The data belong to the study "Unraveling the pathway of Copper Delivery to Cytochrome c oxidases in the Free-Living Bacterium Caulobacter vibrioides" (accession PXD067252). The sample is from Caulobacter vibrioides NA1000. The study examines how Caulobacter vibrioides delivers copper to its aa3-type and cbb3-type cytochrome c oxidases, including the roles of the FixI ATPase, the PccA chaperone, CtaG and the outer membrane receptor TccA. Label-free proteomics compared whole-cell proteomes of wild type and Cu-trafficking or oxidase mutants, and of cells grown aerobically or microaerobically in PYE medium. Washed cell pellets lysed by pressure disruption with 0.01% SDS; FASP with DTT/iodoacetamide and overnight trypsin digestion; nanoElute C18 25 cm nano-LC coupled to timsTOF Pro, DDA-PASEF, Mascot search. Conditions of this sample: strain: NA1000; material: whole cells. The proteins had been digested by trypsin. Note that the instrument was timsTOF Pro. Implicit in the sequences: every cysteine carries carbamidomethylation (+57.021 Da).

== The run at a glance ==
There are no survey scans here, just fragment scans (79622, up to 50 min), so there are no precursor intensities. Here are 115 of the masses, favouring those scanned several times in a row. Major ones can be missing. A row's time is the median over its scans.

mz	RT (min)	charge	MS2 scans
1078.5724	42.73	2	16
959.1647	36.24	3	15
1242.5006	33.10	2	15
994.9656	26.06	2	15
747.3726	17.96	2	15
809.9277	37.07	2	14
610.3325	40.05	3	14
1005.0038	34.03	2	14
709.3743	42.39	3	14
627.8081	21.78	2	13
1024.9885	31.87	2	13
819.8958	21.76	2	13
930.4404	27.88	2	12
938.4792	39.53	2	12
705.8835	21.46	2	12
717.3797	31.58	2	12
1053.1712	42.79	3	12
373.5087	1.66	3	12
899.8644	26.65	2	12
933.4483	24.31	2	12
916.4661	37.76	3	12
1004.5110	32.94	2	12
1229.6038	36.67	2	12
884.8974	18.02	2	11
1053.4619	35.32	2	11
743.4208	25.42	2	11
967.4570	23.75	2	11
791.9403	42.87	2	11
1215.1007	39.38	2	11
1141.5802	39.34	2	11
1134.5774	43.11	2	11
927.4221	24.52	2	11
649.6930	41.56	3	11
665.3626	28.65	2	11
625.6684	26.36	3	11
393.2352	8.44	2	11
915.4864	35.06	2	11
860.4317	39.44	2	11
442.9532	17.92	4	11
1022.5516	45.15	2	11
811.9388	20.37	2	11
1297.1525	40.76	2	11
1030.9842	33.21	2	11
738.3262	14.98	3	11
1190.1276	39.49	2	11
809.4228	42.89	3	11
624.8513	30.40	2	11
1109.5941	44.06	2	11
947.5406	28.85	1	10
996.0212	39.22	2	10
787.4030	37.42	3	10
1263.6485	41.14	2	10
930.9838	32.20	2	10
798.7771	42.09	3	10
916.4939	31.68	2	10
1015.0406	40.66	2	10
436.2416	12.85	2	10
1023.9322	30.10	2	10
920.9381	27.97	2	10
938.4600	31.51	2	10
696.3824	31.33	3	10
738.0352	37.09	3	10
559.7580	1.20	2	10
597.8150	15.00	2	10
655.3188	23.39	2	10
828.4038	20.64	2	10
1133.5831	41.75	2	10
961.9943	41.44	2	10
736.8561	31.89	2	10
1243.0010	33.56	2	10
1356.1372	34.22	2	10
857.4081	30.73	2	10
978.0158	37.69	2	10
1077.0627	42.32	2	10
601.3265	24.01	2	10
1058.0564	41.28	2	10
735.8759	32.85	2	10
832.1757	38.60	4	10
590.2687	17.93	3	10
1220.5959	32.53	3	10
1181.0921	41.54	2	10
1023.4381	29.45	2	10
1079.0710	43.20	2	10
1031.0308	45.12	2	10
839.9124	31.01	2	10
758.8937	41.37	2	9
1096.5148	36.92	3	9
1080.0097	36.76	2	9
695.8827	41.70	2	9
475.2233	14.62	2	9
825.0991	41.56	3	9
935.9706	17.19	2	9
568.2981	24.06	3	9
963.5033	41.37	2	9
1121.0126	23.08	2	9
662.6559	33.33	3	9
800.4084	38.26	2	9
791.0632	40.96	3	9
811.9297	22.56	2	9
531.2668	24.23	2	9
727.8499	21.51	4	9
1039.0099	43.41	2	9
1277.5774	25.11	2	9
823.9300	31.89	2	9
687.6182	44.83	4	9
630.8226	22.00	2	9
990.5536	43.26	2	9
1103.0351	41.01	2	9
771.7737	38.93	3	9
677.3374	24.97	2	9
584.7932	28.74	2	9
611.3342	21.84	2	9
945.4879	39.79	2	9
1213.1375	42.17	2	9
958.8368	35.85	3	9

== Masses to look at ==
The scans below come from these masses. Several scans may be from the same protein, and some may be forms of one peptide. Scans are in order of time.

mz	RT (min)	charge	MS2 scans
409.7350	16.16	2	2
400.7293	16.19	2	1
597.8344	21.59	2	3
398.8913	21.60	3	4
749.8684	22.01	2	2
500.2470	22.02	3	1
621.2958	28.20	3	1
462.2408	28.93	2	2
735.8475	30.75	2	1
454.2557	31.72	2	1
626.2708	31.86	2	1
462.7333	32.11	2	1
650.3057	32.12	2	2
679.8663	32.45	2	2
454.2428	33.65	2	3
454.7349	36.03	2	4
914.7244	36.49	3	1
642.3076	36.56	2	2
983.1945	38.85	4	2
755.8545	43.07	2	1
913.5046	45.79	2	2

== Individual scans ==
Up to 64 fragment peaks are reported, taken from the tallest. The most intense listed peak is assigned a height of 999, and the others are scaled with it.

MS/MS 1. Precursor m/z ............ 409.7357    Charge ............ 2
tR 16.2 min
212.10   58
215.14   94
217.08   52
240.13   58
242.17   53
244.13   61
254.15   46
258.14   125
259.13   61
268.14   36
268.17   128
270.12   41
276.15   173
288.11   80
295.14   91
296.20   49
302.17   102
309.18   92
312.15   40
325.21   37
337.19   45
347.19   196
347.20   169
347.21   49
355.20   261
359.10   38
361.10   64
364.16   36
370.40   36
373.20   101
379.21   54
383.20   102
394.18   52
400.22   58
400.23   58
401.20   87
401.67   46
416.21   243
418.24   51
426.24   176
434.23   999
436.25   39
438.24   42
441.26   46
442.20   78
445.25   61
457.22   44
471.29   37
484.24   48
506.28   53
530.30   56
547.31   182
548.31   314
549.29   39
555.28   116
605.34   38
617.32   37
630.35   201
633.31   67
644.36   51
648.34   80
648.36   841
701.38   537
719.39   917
Rank 1: VATISAEK, probability 99%
Peak labels:
- 276.15: y2
- 347.19: y3
- 434.23: y4
- 547.31: y5
- 648.36: y6
- 719.39: y7
- 258.14: y2-H2O
- 259.13: y2-NH3
- 416.21: y4-H2O
- 630.35: y6-H2O
- 701.38: y7-H2O
- 254.15: b3-H2O
- 215.14: int. TI
- 302.17: int. TIS
- 401.20: int. ISAE

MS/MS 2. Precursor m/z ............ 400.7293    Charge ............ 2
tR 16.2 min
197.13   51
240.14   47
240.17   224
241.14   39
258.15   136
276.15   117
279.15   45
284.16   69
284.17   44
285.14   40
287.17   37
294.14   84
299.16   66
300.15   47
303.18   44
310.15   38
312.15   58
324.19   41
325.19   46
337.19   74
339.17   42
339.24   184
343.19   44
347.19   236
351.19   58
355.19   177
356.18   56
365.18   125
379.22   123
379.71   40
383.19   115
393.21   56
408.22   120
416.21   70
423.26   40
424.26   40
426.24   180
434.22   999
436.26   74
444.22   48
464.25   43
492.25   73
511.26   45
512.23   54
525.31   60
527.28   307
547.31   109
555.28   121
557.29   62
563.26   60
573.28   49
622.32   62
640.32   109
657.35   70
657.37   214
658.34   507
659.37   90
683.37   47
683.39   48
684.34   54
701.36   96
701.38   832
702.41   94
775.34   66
Against scan 1, this peptide measures about 18.01 Da lighter. Shared peaks include scan 1's y2, y3, y4 and y5. Moved by the same mass: scan 1's y7 to 701.38.
Rank 1: VAT[Dehydrated]ISAEK, probability 85%; or something unlisted, probability 15%
Peak labels:
- 276.15: y2
- 347.19: y3
- 434.22: y4
- 547.31: y5
- 701.38: y7
- 351.19: y7++
- 525.31: b6
- 258.15: y2-H2O
- 416.21: y4-H2O
- 683.37: y7-H2O
- 684.34: y7-NH3
- 436.26: b5-H2O
- 355.19: int. AT[Dehydrated]IS

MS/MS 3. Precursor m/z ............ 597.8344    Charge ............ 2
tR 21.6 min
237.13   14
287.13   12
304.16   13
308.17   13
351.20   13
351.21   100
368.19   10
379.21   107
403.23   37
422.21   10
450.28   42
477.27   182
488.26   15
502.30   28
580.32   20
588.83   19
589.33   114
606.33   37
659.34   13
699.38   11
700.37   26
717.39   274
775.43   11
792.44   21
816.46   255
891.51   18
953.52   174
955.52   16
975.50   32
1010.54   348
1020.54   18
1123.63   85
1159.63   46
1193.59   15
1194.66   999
Rank 1: ALGHVQSVVER, probability 99%
Peak labels:
- 304.16: y2
- 403.23: y3
- 502.30: y4
- 589.33: y5
- 717.39: y6
- 816.46: y7
- 953.52: y8
- 1010.54: y9
- 1123.63: y10
- 379.21: b4
- 606.33: b6
- 792.44: b8
- 891.51: b9
- 1020.54: b10
- 287.13: y2-NH3
- 699.38: y6-H2O
- 351.21: a4
- 588.83: prec-H2O++
- 1194.66: prec
- 237.13: int. HV
- 308.17: int. LGH
- 422.21: int. GHVQ

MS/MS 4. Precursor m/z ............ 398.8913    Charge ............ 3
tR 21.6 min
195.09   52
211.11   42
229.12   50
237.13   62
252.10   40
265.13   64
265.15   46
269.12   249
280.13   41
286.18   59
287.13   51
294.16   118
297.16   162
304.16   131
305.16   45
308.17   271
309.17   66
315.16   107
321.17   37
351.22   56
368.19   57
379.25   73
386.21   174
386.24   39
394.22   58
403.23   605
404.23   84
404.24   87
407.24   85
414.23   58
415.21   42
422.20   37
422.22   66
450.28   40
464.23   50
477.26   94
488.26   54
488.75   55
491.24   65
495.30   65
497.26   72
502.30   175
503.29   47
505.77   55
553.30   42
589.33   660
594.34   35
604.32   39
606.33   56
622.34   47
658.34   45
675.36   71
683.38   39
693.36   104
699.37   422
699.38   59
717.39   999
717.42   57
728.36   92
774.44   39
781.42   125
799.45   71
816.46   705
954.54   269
The same neutral mass as scan 3, at another charge and at about the same time. The peaks in common include that scan's b6, y2, y3, y4, y5, y6 and y7.
Rank 1: ALGHVQSVVER, probability 99%
Peak labels:
- 304.16: y2
- 403.23: y3
- 502.30: y4
- 589.33: y5
- 717.39: y6
- 816.46: y7
- 477.26: y8++
- 505.77: y9++
- 606.33: b6
- 693.36: b7
- 287.13: y2-NH3
- 386.21: y3-NH3
- 699.38: y6-H2O
- 497.26: y9-NH3++
- 553.30: y10-H2O++
- 675.36: b7-H2O
- 211.11: int. VE-H2O
- 229.12: int. VE
- 237.13: int. HV
- 286.18: int. SVV
- 294.16: int. GHV
- 297.16: int. VQS-H2O
- 308.17: int. LGH
- 315.16: int. VQS
- 407.24: int. LGHV
- 414.23: int. VQSV

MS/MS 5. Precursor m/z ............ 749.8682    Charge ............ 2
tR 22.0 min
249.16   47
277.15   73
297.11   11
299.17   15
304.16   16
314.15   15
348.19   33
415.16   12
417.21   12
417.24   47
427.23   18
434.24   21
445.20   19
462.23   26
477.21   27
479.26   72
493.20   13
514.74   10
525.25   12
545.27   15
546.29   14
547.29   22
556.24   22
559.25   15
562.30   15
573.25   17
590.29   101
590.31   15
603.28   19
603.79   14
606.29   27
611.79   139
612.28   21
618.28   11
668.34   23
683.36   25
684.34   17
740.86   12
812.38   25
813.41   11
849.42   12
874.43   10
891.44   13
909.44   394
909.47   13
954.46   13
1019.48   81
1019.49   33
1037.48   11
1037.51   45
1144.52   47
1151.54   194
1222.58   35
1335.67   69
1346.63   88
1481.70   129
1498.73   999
Rank 1: YLANQPEHELER, probability 99%
Peak labels:
- 304.16: y2
- 417.24: y3
- 546.29: y4
- 812.38: y6
- 909.44: y7
- 1037.51: y8
- 1151.54: y9
- 1222.58: y10
- 611.79: y10++
- 1335.67: y11
- 668.34: y11++
- 277.15: b2
- 348.19: b3
- 462.23: b4
- 590.29: b5
- 891.44: y7-H2O
- 1019.49: y8-H2O
- 603.28: y10-NH3++
- 249.16: a2
- 434.24: a4
- 562.30: a5
- 740.86: prec-H2O++
- 1498.73: prec
- 314.15: int. ANQ
- 427.23: int. LANQ
- 493.20: int. PEHE
- 606.29: int. PEHEL

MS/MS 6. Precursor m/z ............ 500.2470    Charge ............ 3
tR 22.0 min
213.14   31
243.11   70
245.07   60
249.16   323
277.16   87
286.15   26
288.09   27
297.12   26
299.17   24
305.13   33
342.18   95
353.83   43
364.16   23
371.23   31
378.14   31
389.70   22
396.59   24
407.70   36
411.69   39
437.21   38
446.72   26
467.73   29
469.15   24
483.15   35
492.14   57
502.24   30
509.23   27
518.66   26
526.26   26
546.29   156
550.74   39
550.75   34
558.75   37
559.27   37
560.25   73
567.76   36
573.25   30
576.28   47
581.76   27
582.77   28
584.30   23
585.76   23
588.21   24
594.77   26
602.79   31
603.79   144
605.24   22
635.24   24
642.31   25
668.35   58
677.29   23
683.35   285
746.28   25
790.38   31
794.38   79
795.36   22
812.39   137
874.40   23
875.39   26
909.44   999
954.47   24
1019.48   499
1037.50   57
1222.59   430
Same neutral mass as scan 5, in a different charge state and at about the same time. The peaks in common include that scan's b2, y4, y6, y7, y8, y10 and y11++.
Rank 1: YLANQPEHELER, probability 99%
Peak labels:
- 546.29: y4
- 683.35: y5
- 342.18: y5++
- 812.39: y6
- 909.44: y7
- 1037.50: y8
- 576.28: y9++
- 1222.59: y10
- 668.35: y11++
- 277.16: b2
- 286.15: y2-H2O
- 794.38: y6-H2O
- 795.36: y6-NH3
- 446.72: y7-NH3++
- 1019.48: y8-H2O
- 567.76: y9-NH3++
- 602.79: y10-H2O++
- 249.16: a2
- 243.11: int. NQ
- 299.17: int. LAN
- 364.16: int. PEH
- 509.23: int. EHEL

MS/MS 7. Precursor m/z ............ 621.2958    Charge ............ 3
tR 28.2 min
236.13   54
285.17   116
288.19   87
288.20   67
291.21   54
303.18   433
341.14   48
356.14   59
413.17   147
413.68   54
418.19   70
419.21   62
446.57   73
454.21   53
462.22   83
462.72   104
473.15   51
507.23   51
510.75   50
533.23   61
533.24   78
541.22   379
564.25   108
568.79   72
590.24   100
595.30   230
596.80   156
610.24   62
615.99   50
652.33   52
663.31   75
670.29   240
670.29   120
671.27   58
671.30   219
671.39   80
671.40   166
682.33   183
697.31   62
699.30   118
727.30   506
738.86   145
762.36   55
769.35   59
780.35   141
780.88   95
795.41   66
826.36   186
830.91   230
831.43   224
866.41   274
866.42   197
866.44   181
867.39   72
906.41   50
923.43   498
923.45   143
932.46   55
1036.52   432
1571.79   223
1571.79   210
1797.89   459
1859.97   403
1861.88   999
Rank 1: HM[Oxidation]QQWVLGPVHDDQR, probability 99%
Peak labels:
- 303.18: y2
- 533.23: y4
- 670.29: y5
- 769.35: y6
- 866.41: y7
- 923.43: y8
- 462.22: y8++
- 1036.52: y9
- 413.17: b3
- 541.22: b4
- 727.30: b5
- 826.36: b6
- 413.68: b6++
- 596.80: b10++
- 780.35: b13++
- 285.17: y2-H2O
- 906.41: y8-NH3
- 652.33: y11-H2O++
- 780.88: y13-NH3++
- 762.36: b6-CH4SO
- 699.30: a5
- 1861.88: prec
- 590.24: int. M[Oxidation]QQW

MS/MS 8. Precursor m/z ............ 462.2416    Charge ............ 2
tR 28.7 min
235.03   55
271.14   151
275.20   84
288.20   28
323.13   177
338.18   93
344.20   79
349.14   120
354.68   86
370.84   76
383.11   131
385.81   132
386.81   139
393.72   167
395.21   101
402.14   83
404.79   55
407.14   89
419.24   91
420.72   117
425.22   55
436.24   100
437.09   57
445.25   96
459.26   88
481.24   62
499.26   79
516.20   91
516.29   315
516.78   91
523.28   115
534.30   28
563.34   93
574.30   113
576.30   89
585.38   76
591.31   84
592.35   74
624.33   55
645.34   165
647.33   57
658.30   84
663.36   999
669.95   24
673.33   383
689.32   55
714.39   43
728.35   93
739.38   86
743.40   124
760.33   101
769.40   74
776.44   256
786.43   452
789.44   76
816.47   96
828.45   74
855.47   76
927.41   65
Rank 1: M[Oxidation]IFGNGLR, probability 98%
Peak labels:
- 459.26: y4
- 516.29: y5
- 663.36: y6
- 776.44: y7
- 499.26: y5-NH3
- 344.20: b3-CH4SO

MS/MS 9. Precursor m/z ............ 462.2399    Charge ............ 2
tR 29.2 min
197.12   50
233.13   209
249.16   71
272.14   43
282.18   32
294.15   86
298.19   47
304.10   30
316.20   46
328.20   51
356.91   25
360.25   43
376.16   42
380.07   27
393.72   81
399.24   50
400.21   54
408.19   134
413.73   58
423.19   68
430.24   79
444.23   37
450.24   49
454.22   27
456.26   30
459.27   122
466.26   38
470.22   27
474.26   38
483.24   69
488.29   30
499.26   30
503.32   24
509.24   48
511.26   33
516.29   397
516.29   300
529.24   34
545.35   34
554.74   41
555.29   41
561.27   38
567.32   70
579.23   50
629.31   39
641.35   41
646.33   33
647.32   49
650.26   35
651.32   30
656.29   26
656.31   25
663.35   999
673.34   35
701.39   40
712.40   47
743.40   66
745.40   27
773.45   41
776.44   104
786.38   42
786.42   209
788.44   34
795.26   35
The same precursor as scan 8 and at about the same time. Recurring here: that scan's y4, y5, y6 and y7.
Rank 1: M[Oxidation]IFGNGLR, probability 95%
Peak labels:
- 459.27: y4
- 516.29: y5
- 663.35: y6
- 776.44: y7
- 408.19: b3
- 328.20: y3-NH3
- 499.26: y5-NH3
- 646.33: y6-NH3
- 233.13: a2

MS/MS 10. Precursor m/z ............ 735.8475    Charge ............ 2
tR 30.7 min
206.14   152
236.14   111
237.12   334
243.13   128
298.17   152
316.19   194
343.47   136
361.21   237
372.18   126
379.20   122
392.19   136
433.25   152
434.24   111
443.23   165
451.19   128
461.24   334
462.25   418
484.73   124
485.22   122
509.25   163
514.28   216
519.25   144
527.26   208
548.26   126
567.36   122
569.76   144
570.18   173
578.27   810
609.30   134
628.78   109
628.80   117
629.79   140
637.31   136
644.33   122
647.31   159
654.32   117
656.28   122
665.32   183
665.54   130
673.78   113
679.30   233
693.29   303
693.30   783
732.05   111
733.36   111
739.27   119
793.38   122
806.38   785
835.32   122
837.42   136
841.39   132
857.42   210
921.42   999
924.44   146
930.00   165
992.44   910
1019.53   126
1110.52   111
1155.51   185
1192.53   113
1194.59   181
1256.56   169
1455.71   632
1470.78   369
Rank 1: TITYADLDAM[Oxidation]ANR, probability 99%
Peak labels:
- 578.27: y5
- 693.30: y6
- 806.38: y7
- 921.42: y8
- 992.44: y9
- 1155.51: y10
- 1256.56: y11
- 628.78: y11++
- 316.19: b3
- 665.32: b6
- 443.23: y4-CH4SO
- 514.28: y5-CH4SO
- 857.42: y8-CH4SO
- 298.17: b3-H2O
- 461.24: b4-H2O
- 647.31: b6-H2O

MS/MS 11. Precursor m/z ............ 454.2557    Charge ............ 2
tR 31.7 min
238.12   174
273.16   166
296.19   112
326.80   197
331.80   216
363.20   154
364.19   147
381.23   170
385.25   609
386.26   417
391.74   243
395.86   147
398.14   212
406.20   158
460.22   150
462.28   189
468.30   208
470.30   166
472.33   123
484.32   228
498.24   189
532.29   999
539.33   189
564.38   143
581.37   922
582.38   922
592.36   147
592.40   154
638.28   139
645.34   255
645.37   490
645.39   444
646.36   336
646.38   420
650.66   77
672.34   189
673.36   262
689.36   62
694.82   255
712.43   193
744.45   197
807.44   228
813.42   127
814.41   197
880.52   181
Rank 1: YVLM[Oxidation]PLR, probability 99%
Peak labels:
- 385.25: y3
- 532.29: y4
- 645.37: y5
- 744.45: y6
- 581.37: y5-CH4SO

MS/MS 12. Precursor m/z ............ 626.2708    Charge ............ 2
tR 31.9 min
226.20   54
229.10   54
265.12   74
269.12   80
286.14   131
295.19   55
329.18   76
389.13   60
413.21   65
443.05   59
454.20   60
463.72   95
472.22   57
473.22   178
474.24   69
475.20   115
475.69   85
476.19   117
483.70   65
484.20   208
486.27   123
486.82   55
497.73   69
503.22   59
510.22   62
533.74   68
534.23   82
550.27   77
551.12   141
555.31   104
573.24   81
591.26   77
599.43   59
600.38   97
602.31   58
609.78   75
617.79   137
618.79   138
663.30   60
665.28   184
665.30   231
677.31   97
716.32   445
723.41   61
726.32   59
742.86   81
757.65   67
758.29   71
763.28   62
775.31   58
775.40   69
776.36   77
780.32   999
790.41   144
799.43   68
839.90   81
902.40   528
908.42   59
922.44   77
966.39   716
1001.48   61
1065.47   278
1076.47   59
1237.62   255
Rank 1: ADVWDDM[Oxidation]LDR, probability 99%
Peak labels:
- 550.27: y4
- 665.30: y5
- 780.32: y6
- 966.39: y7
- 483.70: y7++
- 1065.47: y8
- 286.14: b3
- 472.22: b4
- 486.27: y4-CH4SO
- 716.32: y6-CH4SO
- 763.28: y6-NH3

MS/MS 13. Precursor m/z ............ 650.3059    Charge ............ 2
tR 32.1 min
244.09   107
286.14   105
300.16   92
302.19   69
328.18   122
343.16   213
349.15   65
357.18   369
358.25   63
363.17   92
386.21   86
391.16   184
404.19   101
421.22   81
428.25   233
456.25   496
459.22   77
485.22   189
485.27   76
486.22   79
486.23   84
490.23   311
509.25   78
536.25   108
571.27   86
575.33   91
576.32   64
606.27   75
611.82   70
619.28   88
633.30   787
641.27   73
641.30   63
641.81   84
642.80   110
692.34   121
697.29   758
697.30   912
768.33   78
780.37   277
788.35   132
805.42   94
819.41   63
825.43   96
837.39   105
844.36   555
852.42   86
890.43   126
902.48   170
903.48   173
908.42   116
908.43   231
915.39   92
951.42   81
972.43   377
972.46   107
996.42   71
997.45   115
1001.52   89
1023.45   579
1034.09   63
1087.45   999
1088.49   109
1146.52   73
Rank 1: VIDGAFPDYM[Oxidation]R, probability 99%
Peak labels:
- 485.22: y3
- 697.30: y5
- 349.15: y5++
- 844.36: y6
- 915.39: y7
- 972.43: y8
- 1087.45: y9
- 328.18: b3
- 456.25: b5
- 421.22: y3-CH4SO
- 536.25: y4-CH4SO
- 633.30: y5-CH4SO
- 780.37: y6-CH4SO
- 908.43: y8-CH4SO
- 1023.45: y9-CH4SO
- 428.25: a5
- 641.30: prec-H2O++
- 244.09: int. DGA
- 286.14: int. IDG
- 357.18: int. IDGA
- 391.16: int. DGAF
- 641.81: prec-H2O++ M+1

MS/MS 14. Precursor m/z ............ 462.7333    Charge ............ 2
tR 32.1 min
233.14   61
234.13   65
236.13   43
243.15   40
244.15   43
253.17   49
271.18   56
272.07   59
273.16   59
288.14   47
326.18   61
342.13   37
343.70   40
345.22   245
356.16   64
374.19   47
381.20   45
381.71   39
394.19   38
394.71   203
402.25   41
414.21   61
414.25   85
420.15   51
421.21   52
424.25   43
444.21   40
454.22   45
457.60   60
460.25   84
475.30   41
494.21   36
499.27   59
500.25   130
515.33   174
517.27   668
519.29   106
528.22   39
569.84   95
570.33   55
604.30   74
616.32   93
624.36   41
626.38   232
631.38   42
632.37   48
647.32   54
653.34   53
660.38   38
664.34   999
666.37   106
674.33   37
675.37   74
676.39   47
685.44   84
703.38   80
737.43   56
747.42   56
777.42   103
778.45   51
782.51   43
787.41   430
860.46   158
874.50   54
Against scan 8, this peptide measures about 0.98 Da heavier. Moved by the same mass: scan 8's y4 to 460.25, y5 to 517.27, y6 to 664.34, y7 to 777.42.
Rank 1: M[Oxidation]IFGN[Deamidated]GLR, probability 99%
Peak labels:
- 345.22: y3
- 460.25: y4
- 517.27: y5
- 664.34: y6
- 777.42: y7
- 271.18: y2-NH3
- 500.25: y5-NH3
- 454.22: prec-NH3++

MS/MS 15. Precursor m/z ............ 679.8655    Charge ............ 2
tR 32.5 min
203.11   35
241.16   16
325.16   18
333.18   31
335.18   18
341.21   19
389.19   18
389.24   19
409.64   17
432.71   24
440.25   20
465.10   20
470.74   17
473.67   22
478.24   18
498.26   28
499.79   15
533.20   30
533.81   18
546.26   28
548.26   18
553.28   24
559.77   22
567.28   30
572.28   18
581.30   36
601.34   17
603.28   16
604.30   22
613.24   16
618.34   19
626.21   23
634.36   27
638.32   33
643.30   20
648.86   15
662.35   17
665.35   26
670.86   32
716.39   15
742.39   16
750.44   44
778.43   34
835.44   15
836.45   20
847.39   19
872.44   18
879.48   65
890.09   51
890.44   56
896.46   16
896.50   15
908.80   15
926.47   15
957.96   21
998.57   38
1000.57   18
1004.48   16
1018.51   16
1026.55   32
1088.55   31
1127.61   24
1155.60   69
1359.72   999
Rank 1: WGPRPAITFEGK, probability 90%
Peak labels:
- 333.18: y3
- 581.30: y5
- 665.35: b6
- 778.43: b7
- 879.48: b8
- 440.25: b8++
- 1026.55: b9
- 1155.60: b10
- 1000.57: y9-H2O
- 750.44: a7
- 670.86: prec-H2O++

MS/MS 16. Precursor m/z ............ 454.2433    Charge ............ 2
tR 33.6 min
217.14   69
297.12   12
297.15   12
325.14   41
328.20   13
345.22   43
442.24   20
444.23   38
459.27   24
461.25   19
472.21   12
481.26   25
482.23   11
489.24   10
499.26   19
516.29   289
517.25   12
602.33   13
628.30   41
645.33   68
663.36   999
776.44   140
Compared with scan 9, the neutral mass is about 15.99 Da lighter. Shared peaks include scan 9's y4, y5, y6 and y7.
Rank 1: MIFGNGLR, probability 99%
Peak labels:
- 345.22: y3
- 459.27: y4
- 516.29: y5
- 663.36: y6
- 776.44: y7
- 328.20: y3-NH3
- 442.24: y4-NH3
- 499.26: y5-NH3
- 217.14: a2

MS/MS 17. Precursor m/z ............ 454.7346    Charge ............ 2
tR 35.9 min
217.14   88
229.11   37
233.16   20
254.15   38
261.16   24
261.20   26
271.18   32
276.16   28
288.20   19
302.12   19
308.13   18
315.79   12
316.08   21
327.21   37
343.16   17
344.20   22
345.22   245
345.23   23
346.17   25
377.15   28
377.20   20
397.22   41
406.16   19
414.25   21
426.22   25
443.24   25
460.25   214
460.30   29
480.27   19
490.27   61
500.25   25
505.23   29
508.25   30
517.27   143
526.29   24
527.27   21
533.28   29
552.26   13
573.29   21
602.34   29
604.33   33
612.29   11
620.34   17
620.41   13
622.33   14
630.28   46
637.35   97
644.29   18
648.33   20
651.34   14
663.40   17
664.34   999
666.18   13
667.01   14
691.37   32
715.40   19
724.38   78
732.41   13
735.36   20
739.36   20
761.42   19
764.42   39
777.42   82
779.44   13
Against scan 16, the neutral mass is about 0.98 Da heavier. Recurring here: that scan's y3. Shifted by that mass: that scan's y4 to 460.25, y5 to 517.27, y6 to 664.34, y7 to 777.42.
Rank 1: MIFGN[Deamidated]GLR, probability 99%
Peak labels:
- 288.20: y2
- 345.22: y3
- 460.25: y4
- 517.27: y5
- 664.34: y6
- 777.42: y7
- 271.18: y2-NH3
- 327.21: y3-H2O
- 500.25: y5-NH3
- 217.14: a2
- 233.16: int. IF-CO
- 261.16: int. IF
- 343.16: int. GN[Deamidated]GL
- 377.15: int. FGN[Deamidated]G

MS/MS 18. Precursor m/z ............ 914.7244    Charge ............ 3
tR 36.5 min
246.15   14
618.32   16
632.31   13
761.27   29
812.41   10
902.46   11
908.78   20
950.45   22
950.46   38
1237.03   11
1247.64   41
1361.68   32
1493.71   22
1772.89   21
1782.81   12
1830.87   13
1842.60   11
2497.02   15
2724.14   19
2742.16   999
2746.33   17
Rank 1: GPDGCCIEAGPDEIGECIGHIGSDAR, probability 60%; or something unlisted, probability 40%
Peak labels:
- 246.15: y2
- 618.32: y6
- 812.41: y8
- 1782.81: y17
- 1237.03: y23++
- 2497.02: b24
- 2742.16: prec

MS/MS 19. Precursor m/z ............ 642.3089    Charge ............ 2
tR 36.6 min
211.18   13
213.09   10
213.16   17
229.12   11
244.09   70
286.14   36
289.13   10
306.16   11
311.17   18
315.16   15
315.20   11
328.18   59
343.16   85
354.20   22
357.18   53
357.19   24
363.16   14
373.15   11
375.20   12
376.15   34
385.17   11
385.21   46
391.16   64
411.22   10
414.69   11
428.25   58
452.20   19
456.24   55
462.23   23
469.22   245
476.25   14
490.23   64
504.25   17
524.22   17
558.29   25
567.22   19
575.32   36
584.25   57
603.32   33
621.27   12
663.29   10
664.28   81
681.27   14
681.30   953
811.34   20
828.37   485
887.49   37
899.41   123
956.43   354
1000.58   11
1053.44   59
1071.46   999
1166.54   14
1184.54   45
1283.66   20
Relative to scan 13, the neutral mass is about 15.99 Da lighter. Shared peaks include scan 13's b3 and b5. Moved by the same mass: that scan's y3 to 469.22, y5 to 681.30, y6 to 828.37, y7 to 899.41, y8 to 956.43.
Rank 1: VIDGAFPDYMR, probability 99%
Peak labels:
- 306.16: y2
- 469.22: y3
- 584.25: y4
- 681.30: y5
- 828.37: y6
- 414.69: y6++
- 899.41: y7
- 956.43: y8
- 1071.46: y9
- 1184.54: y10
- 213.16: b2
- 328.18: b3
- 385.21: b4
- 456.24: b5
- 603.32: b6
- 289.13: y2-NH3
- 452.20: y3-NH3
- 567.22: y4-NH3
- 663.29: y5-H2O
- 664.28: y5-NH3
- 811.34: y6-NH3
- 1053.44: y9-H2O
- 1166.54: y10-H2O
- 428.25: a5
- 575.32: a6
- 213.09: int. PD
- 229.12: int. ID
- 244.09: int. DGA
- 286.14: int. IDG
- 357.18: int. IDGA
- 376.15: int. PDY
- 391.16: int. DGAF

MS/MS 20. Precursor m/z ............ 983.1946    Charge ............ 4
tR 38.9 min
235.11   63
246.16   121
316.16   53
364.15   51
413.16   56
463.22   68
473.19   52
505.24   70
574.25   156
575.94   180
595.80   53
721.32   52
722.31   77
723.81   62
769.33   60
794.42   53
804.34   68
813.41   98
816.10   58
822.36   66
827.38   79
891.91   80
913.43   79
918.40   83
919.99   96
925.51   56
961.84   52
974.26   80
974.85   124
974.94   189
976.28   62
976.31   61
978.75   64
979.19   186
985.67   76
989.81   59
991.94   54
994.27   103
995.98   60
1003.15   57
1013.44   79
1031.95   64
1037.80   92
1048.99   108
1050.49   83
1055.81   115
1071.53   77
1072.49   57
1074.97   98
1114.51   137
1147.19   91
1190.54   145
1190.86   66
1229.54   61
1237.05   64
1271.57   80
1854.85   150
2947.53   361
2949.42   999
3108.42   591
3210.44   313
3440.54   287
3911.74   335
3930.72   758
Rank 1: FDVETETPIRGPDGCCIEAGPDEIGECIGHIGSDAR, probability 45%; or FDVETETPIRGPDGCCIEAGPEEVGECIGHIGSDAR, probability 40%
The evidence is split between these peptides.
Peak labels (first sequence):
- 246.16: y2
- 505.24: y5
- 1271.57: y12
- 575.94: y16+++
- 891.91: y17++
- 991.94: y19++
- 1237.05: y23++
- 3108.42: y29
- 1147.19: y32+++
- 721.32: b6
- 822.36: b7
- 1190.54: b33+++
- 473.19: b4-H2O
- 574.25: b5-H2O
- 804.34: b7-H2O
- 235.11: a2

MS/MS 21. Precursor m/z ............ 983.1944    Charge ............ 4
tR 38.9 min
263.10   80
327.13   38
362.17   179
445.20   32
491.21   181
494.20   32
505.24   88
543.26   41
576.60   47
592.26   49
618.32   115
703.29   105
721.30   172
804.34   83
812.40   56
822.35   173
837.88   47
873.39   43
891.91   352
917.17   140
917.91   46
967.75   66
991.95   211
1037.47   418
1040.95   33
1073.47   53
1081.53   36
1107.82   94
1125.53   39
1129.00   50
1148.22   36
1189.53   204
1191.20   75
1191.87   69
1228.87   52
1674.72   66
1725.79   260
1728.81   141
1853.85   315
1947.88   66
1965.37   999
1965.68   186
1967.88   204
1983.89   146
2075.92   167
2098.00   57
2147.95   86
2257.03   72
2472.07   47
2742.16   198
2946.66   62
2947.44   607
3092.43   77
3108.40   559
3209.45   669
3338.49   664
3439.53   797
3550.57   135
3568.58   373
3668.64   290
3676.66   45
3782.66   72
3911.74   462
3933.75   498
Rank 1: FDVETETPIRGPDGCCIEAGPDEIGECIGHIGSDAR, probability 50%; or FDVETETPIRGPDGCCIEAGPEEVGECIGHIGSDAR, probability 40%
The evidence is split between these peptides.
Peak labels (first sequence):
- 505.24: y5
- 618.32: y6
- 812.40: y8
- 543.26: y10++
- 1725.79: y16
- 891.91: y17++
- 1853.85: y18
- 991.95: y19++
- 2742.16: y26
- 3108.40: y29
- 3209.45: y30
- 3338.49: y31
- 3439.53: y32
- 3568.58: y33
- 3782.66: y35
- 263.10: b2
- 362.17: b3
- 491.21: b4
- 592.26: b5
- 721.30: b6
- 822.35: b7
- 1674.72: b15
- 837.88: b15++
- 1947.88: b17
- 2147.95: b19
- 1228.87: b34+++
- 3550.57: y33-H2O
- 703.29: b6-H2O
- 804.34: b7-H2O
- 1965.37: prec++
- 327.13: int. GPDG
- 445.20: int. DVET

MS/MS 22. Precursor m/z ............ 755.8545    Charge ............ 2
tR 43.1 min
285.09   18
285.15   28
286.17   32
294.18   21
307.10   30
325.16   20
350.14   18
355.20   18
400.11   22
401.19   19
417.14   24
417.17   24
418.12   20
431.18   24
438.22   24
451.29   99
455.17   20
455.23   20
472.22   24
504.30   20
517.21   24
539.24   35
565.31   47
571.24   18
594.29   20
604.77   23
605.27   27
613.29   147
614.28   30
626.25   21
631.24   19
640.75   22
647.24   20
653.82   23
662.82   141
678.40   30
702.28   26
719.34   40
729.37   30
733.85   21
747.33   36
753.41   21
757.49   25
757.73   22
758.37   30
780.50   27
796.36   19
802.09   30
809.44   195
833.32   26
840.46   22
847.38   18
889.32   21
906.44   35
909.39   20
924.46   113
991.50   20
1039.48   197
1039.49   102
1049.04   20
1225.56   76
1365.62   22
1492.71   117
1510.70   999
Compared with scan 12, the neutral mass is about 259.17 Da heavier. The peaks in common include scan 12's b4. Shifted by that mass, divided by the ion's charge: that scan's y4 to 809.44 (y6 here), y5 to 924.46 (y7 here), y6 to 1039.49 (y8 here), y7 to 1225.56 (y9 here), y7++ to 613.29 (y9++ here).
Rank 1: ADVWDDMLDRFK, probability 99%
Peak labels:
- 294.18: y2
- 565.31: y4
- 678.40: y5
- 809.44: y6
- 924.46: y7
- 1039.49: y8
- 1225.56: y9
- 613.29: y9++
- 662.82: y10++
- 472.22: b4
- 702.28: b6
- 833.32: b7
- 906.44: y7-H2O
- 604.77: y9-NH3++
- 653.82: y10-H2O++
- 747.33: prec-NH3++
- 1510.70: prec
- 605.27: y9-NH3++ M+1

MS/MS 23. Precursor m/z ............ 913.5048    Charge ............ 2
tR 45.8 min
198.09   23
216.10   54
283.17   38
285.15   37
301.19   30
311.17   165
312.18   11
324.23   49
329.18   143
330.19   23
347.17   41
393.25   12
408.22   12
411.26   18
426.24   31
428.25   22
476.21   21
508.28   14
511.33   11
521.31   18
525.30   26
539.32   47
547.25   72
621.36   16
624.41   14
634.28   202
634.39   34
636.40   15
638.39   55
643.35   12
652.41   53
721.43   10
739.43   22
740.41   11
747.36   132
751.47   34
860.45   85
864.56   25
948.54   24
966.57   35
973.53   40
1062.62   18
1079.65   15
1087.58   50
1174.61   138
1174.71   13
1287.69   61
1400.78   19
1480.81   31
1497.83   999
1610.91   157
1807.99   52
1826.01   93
Rank 1: NTIPILSNILLSAEGDR, probability 99%
Peak labels:
- 347.17: y3
- 476.21: y4
- 547.25: y5
- 634.28: y6
- 747.36: y7
- 860.45: y8
- 973.53: y9
- 1087.58: y10
- 1174.61: y11
- 1287.69: y12
- 1400.78: y13
- 1497.83: y14
- 1610.91: y15
- 216.10: b2
- 329.18: b3
- 426.24: b4
- 539.32: b5
- 652.41: b6
- 739.43: b7
- 966.57: b9
- 1079.65: b10
- 1480.81: y14-NH3
- 740.41: y14-H2O++
- 311.17: b3-H2O
- 408.22: b4-H2O
- 521.31: b5-H2O
- 634.39: b6-H2O
- 721.43: b7-H2O
- 1062.62: b10-NH3
- 301.19: a3
- 1826.01: prec
- 324.23: int. IPI
- 411.26: int. PILS
- 428.25: int. ILSN
- 525.30: int. PILSN
- 638.39: int. PILSNI

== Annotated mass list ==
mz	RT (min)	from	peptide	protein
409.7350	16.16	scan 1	VATISAEK	dnaN
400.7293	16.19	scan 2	VAT[Dehydrated]ISAEK	dnaN
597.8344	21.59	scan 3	ALGHVQSVVER	dnaN
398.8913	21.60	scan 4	ALGHVQSVVER	dnaN
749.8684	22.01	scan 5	YLANQPEHELER	Very-long-chain acyl-CoA synthetase (A0A0H3CAI6)
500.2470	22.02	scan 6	YLANQPEHELER	Very-long-chain acyl-CoA synthetase (A0A0H3CAI6)
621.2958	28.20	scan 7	HM[Oxidation]QQWVLGPVHDDQR	Very-long-chain acyl-CoA synthetase (A0A0H3CAI6)
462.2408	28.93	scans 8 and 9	M[Oxidation]IFGNGLR	Very-long-chain acyl-CoA synthetase (A0A0H3CAI6)
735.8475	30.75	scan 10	TITYADLDAM[Oxidation]ANR	Very-long-chain acyl-CoA synthetase (A0A0H3CAI6)
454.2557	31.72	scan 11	YVLM[Oxidation]PLR	dnaN
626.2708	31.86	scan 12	ADVWDDM[Oxidation]LDR	Very-long-chain acyl-CoA synthetase (A0A0H3CAI6)
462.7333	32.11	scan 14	M[Oxidation]IFGN[Deamidated]GLR	Very-long-chain acyl-CoA synthetase (A0A0H3CAI6)
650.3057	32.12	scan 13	VIDGAFPDYM[Oxidation]R	dnaN
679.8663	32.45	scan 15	WGPRPAITFEGK	Very-long-chain acyl-CoA synthetase (A0A0H3CAI6)
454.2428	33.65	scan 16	MIFGNGLR	Very-long-chain acyl-CoA synthetase (A0A0H3CAI6)
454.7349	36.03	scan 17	MIFGN[Deamidated]GLR	Very-long-chain acyl-CoA synthetase (A0A0H3CAI6)
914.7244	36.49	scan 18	GPDGCCIEAGPDEIGECIGHIGSDAR (uncertain)	-
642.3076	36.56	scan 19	VIDGAFPDYMR	dnaN
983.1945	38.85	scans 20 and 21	FDVETETPIRGPDGCCIEAGPDEIGECIGHIGSDAR (only a guess)	-
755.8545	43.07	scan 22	ADVWDDMLDRFK	Very-long-chain acyl-CoA synthetase (A0A0H3CAI6)
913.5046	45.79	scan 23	NTIPILSNILLSAEGDR	dnaN

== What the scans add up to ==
- Scans 1, 2, 3, 4, 11, 13, 19 and 23: 5 peptides of Beta sliding clamp (dnaN, B8GXP6). These scans cover residues 13-23, 25-41, 242-252, 276-283 and 365-371 of its 372 residues.
- Scans 5, 6, 7, 8, 9, 10, 12, 14, 15, 16, 17 and 22: 7 peptides of Very-long-chain acyl-CoA synthetase (CCNA_02384, A0A0H3CAI6). These scans cover residues 46-70, 154-168, 296-307 and 313-332 of its 596 residues.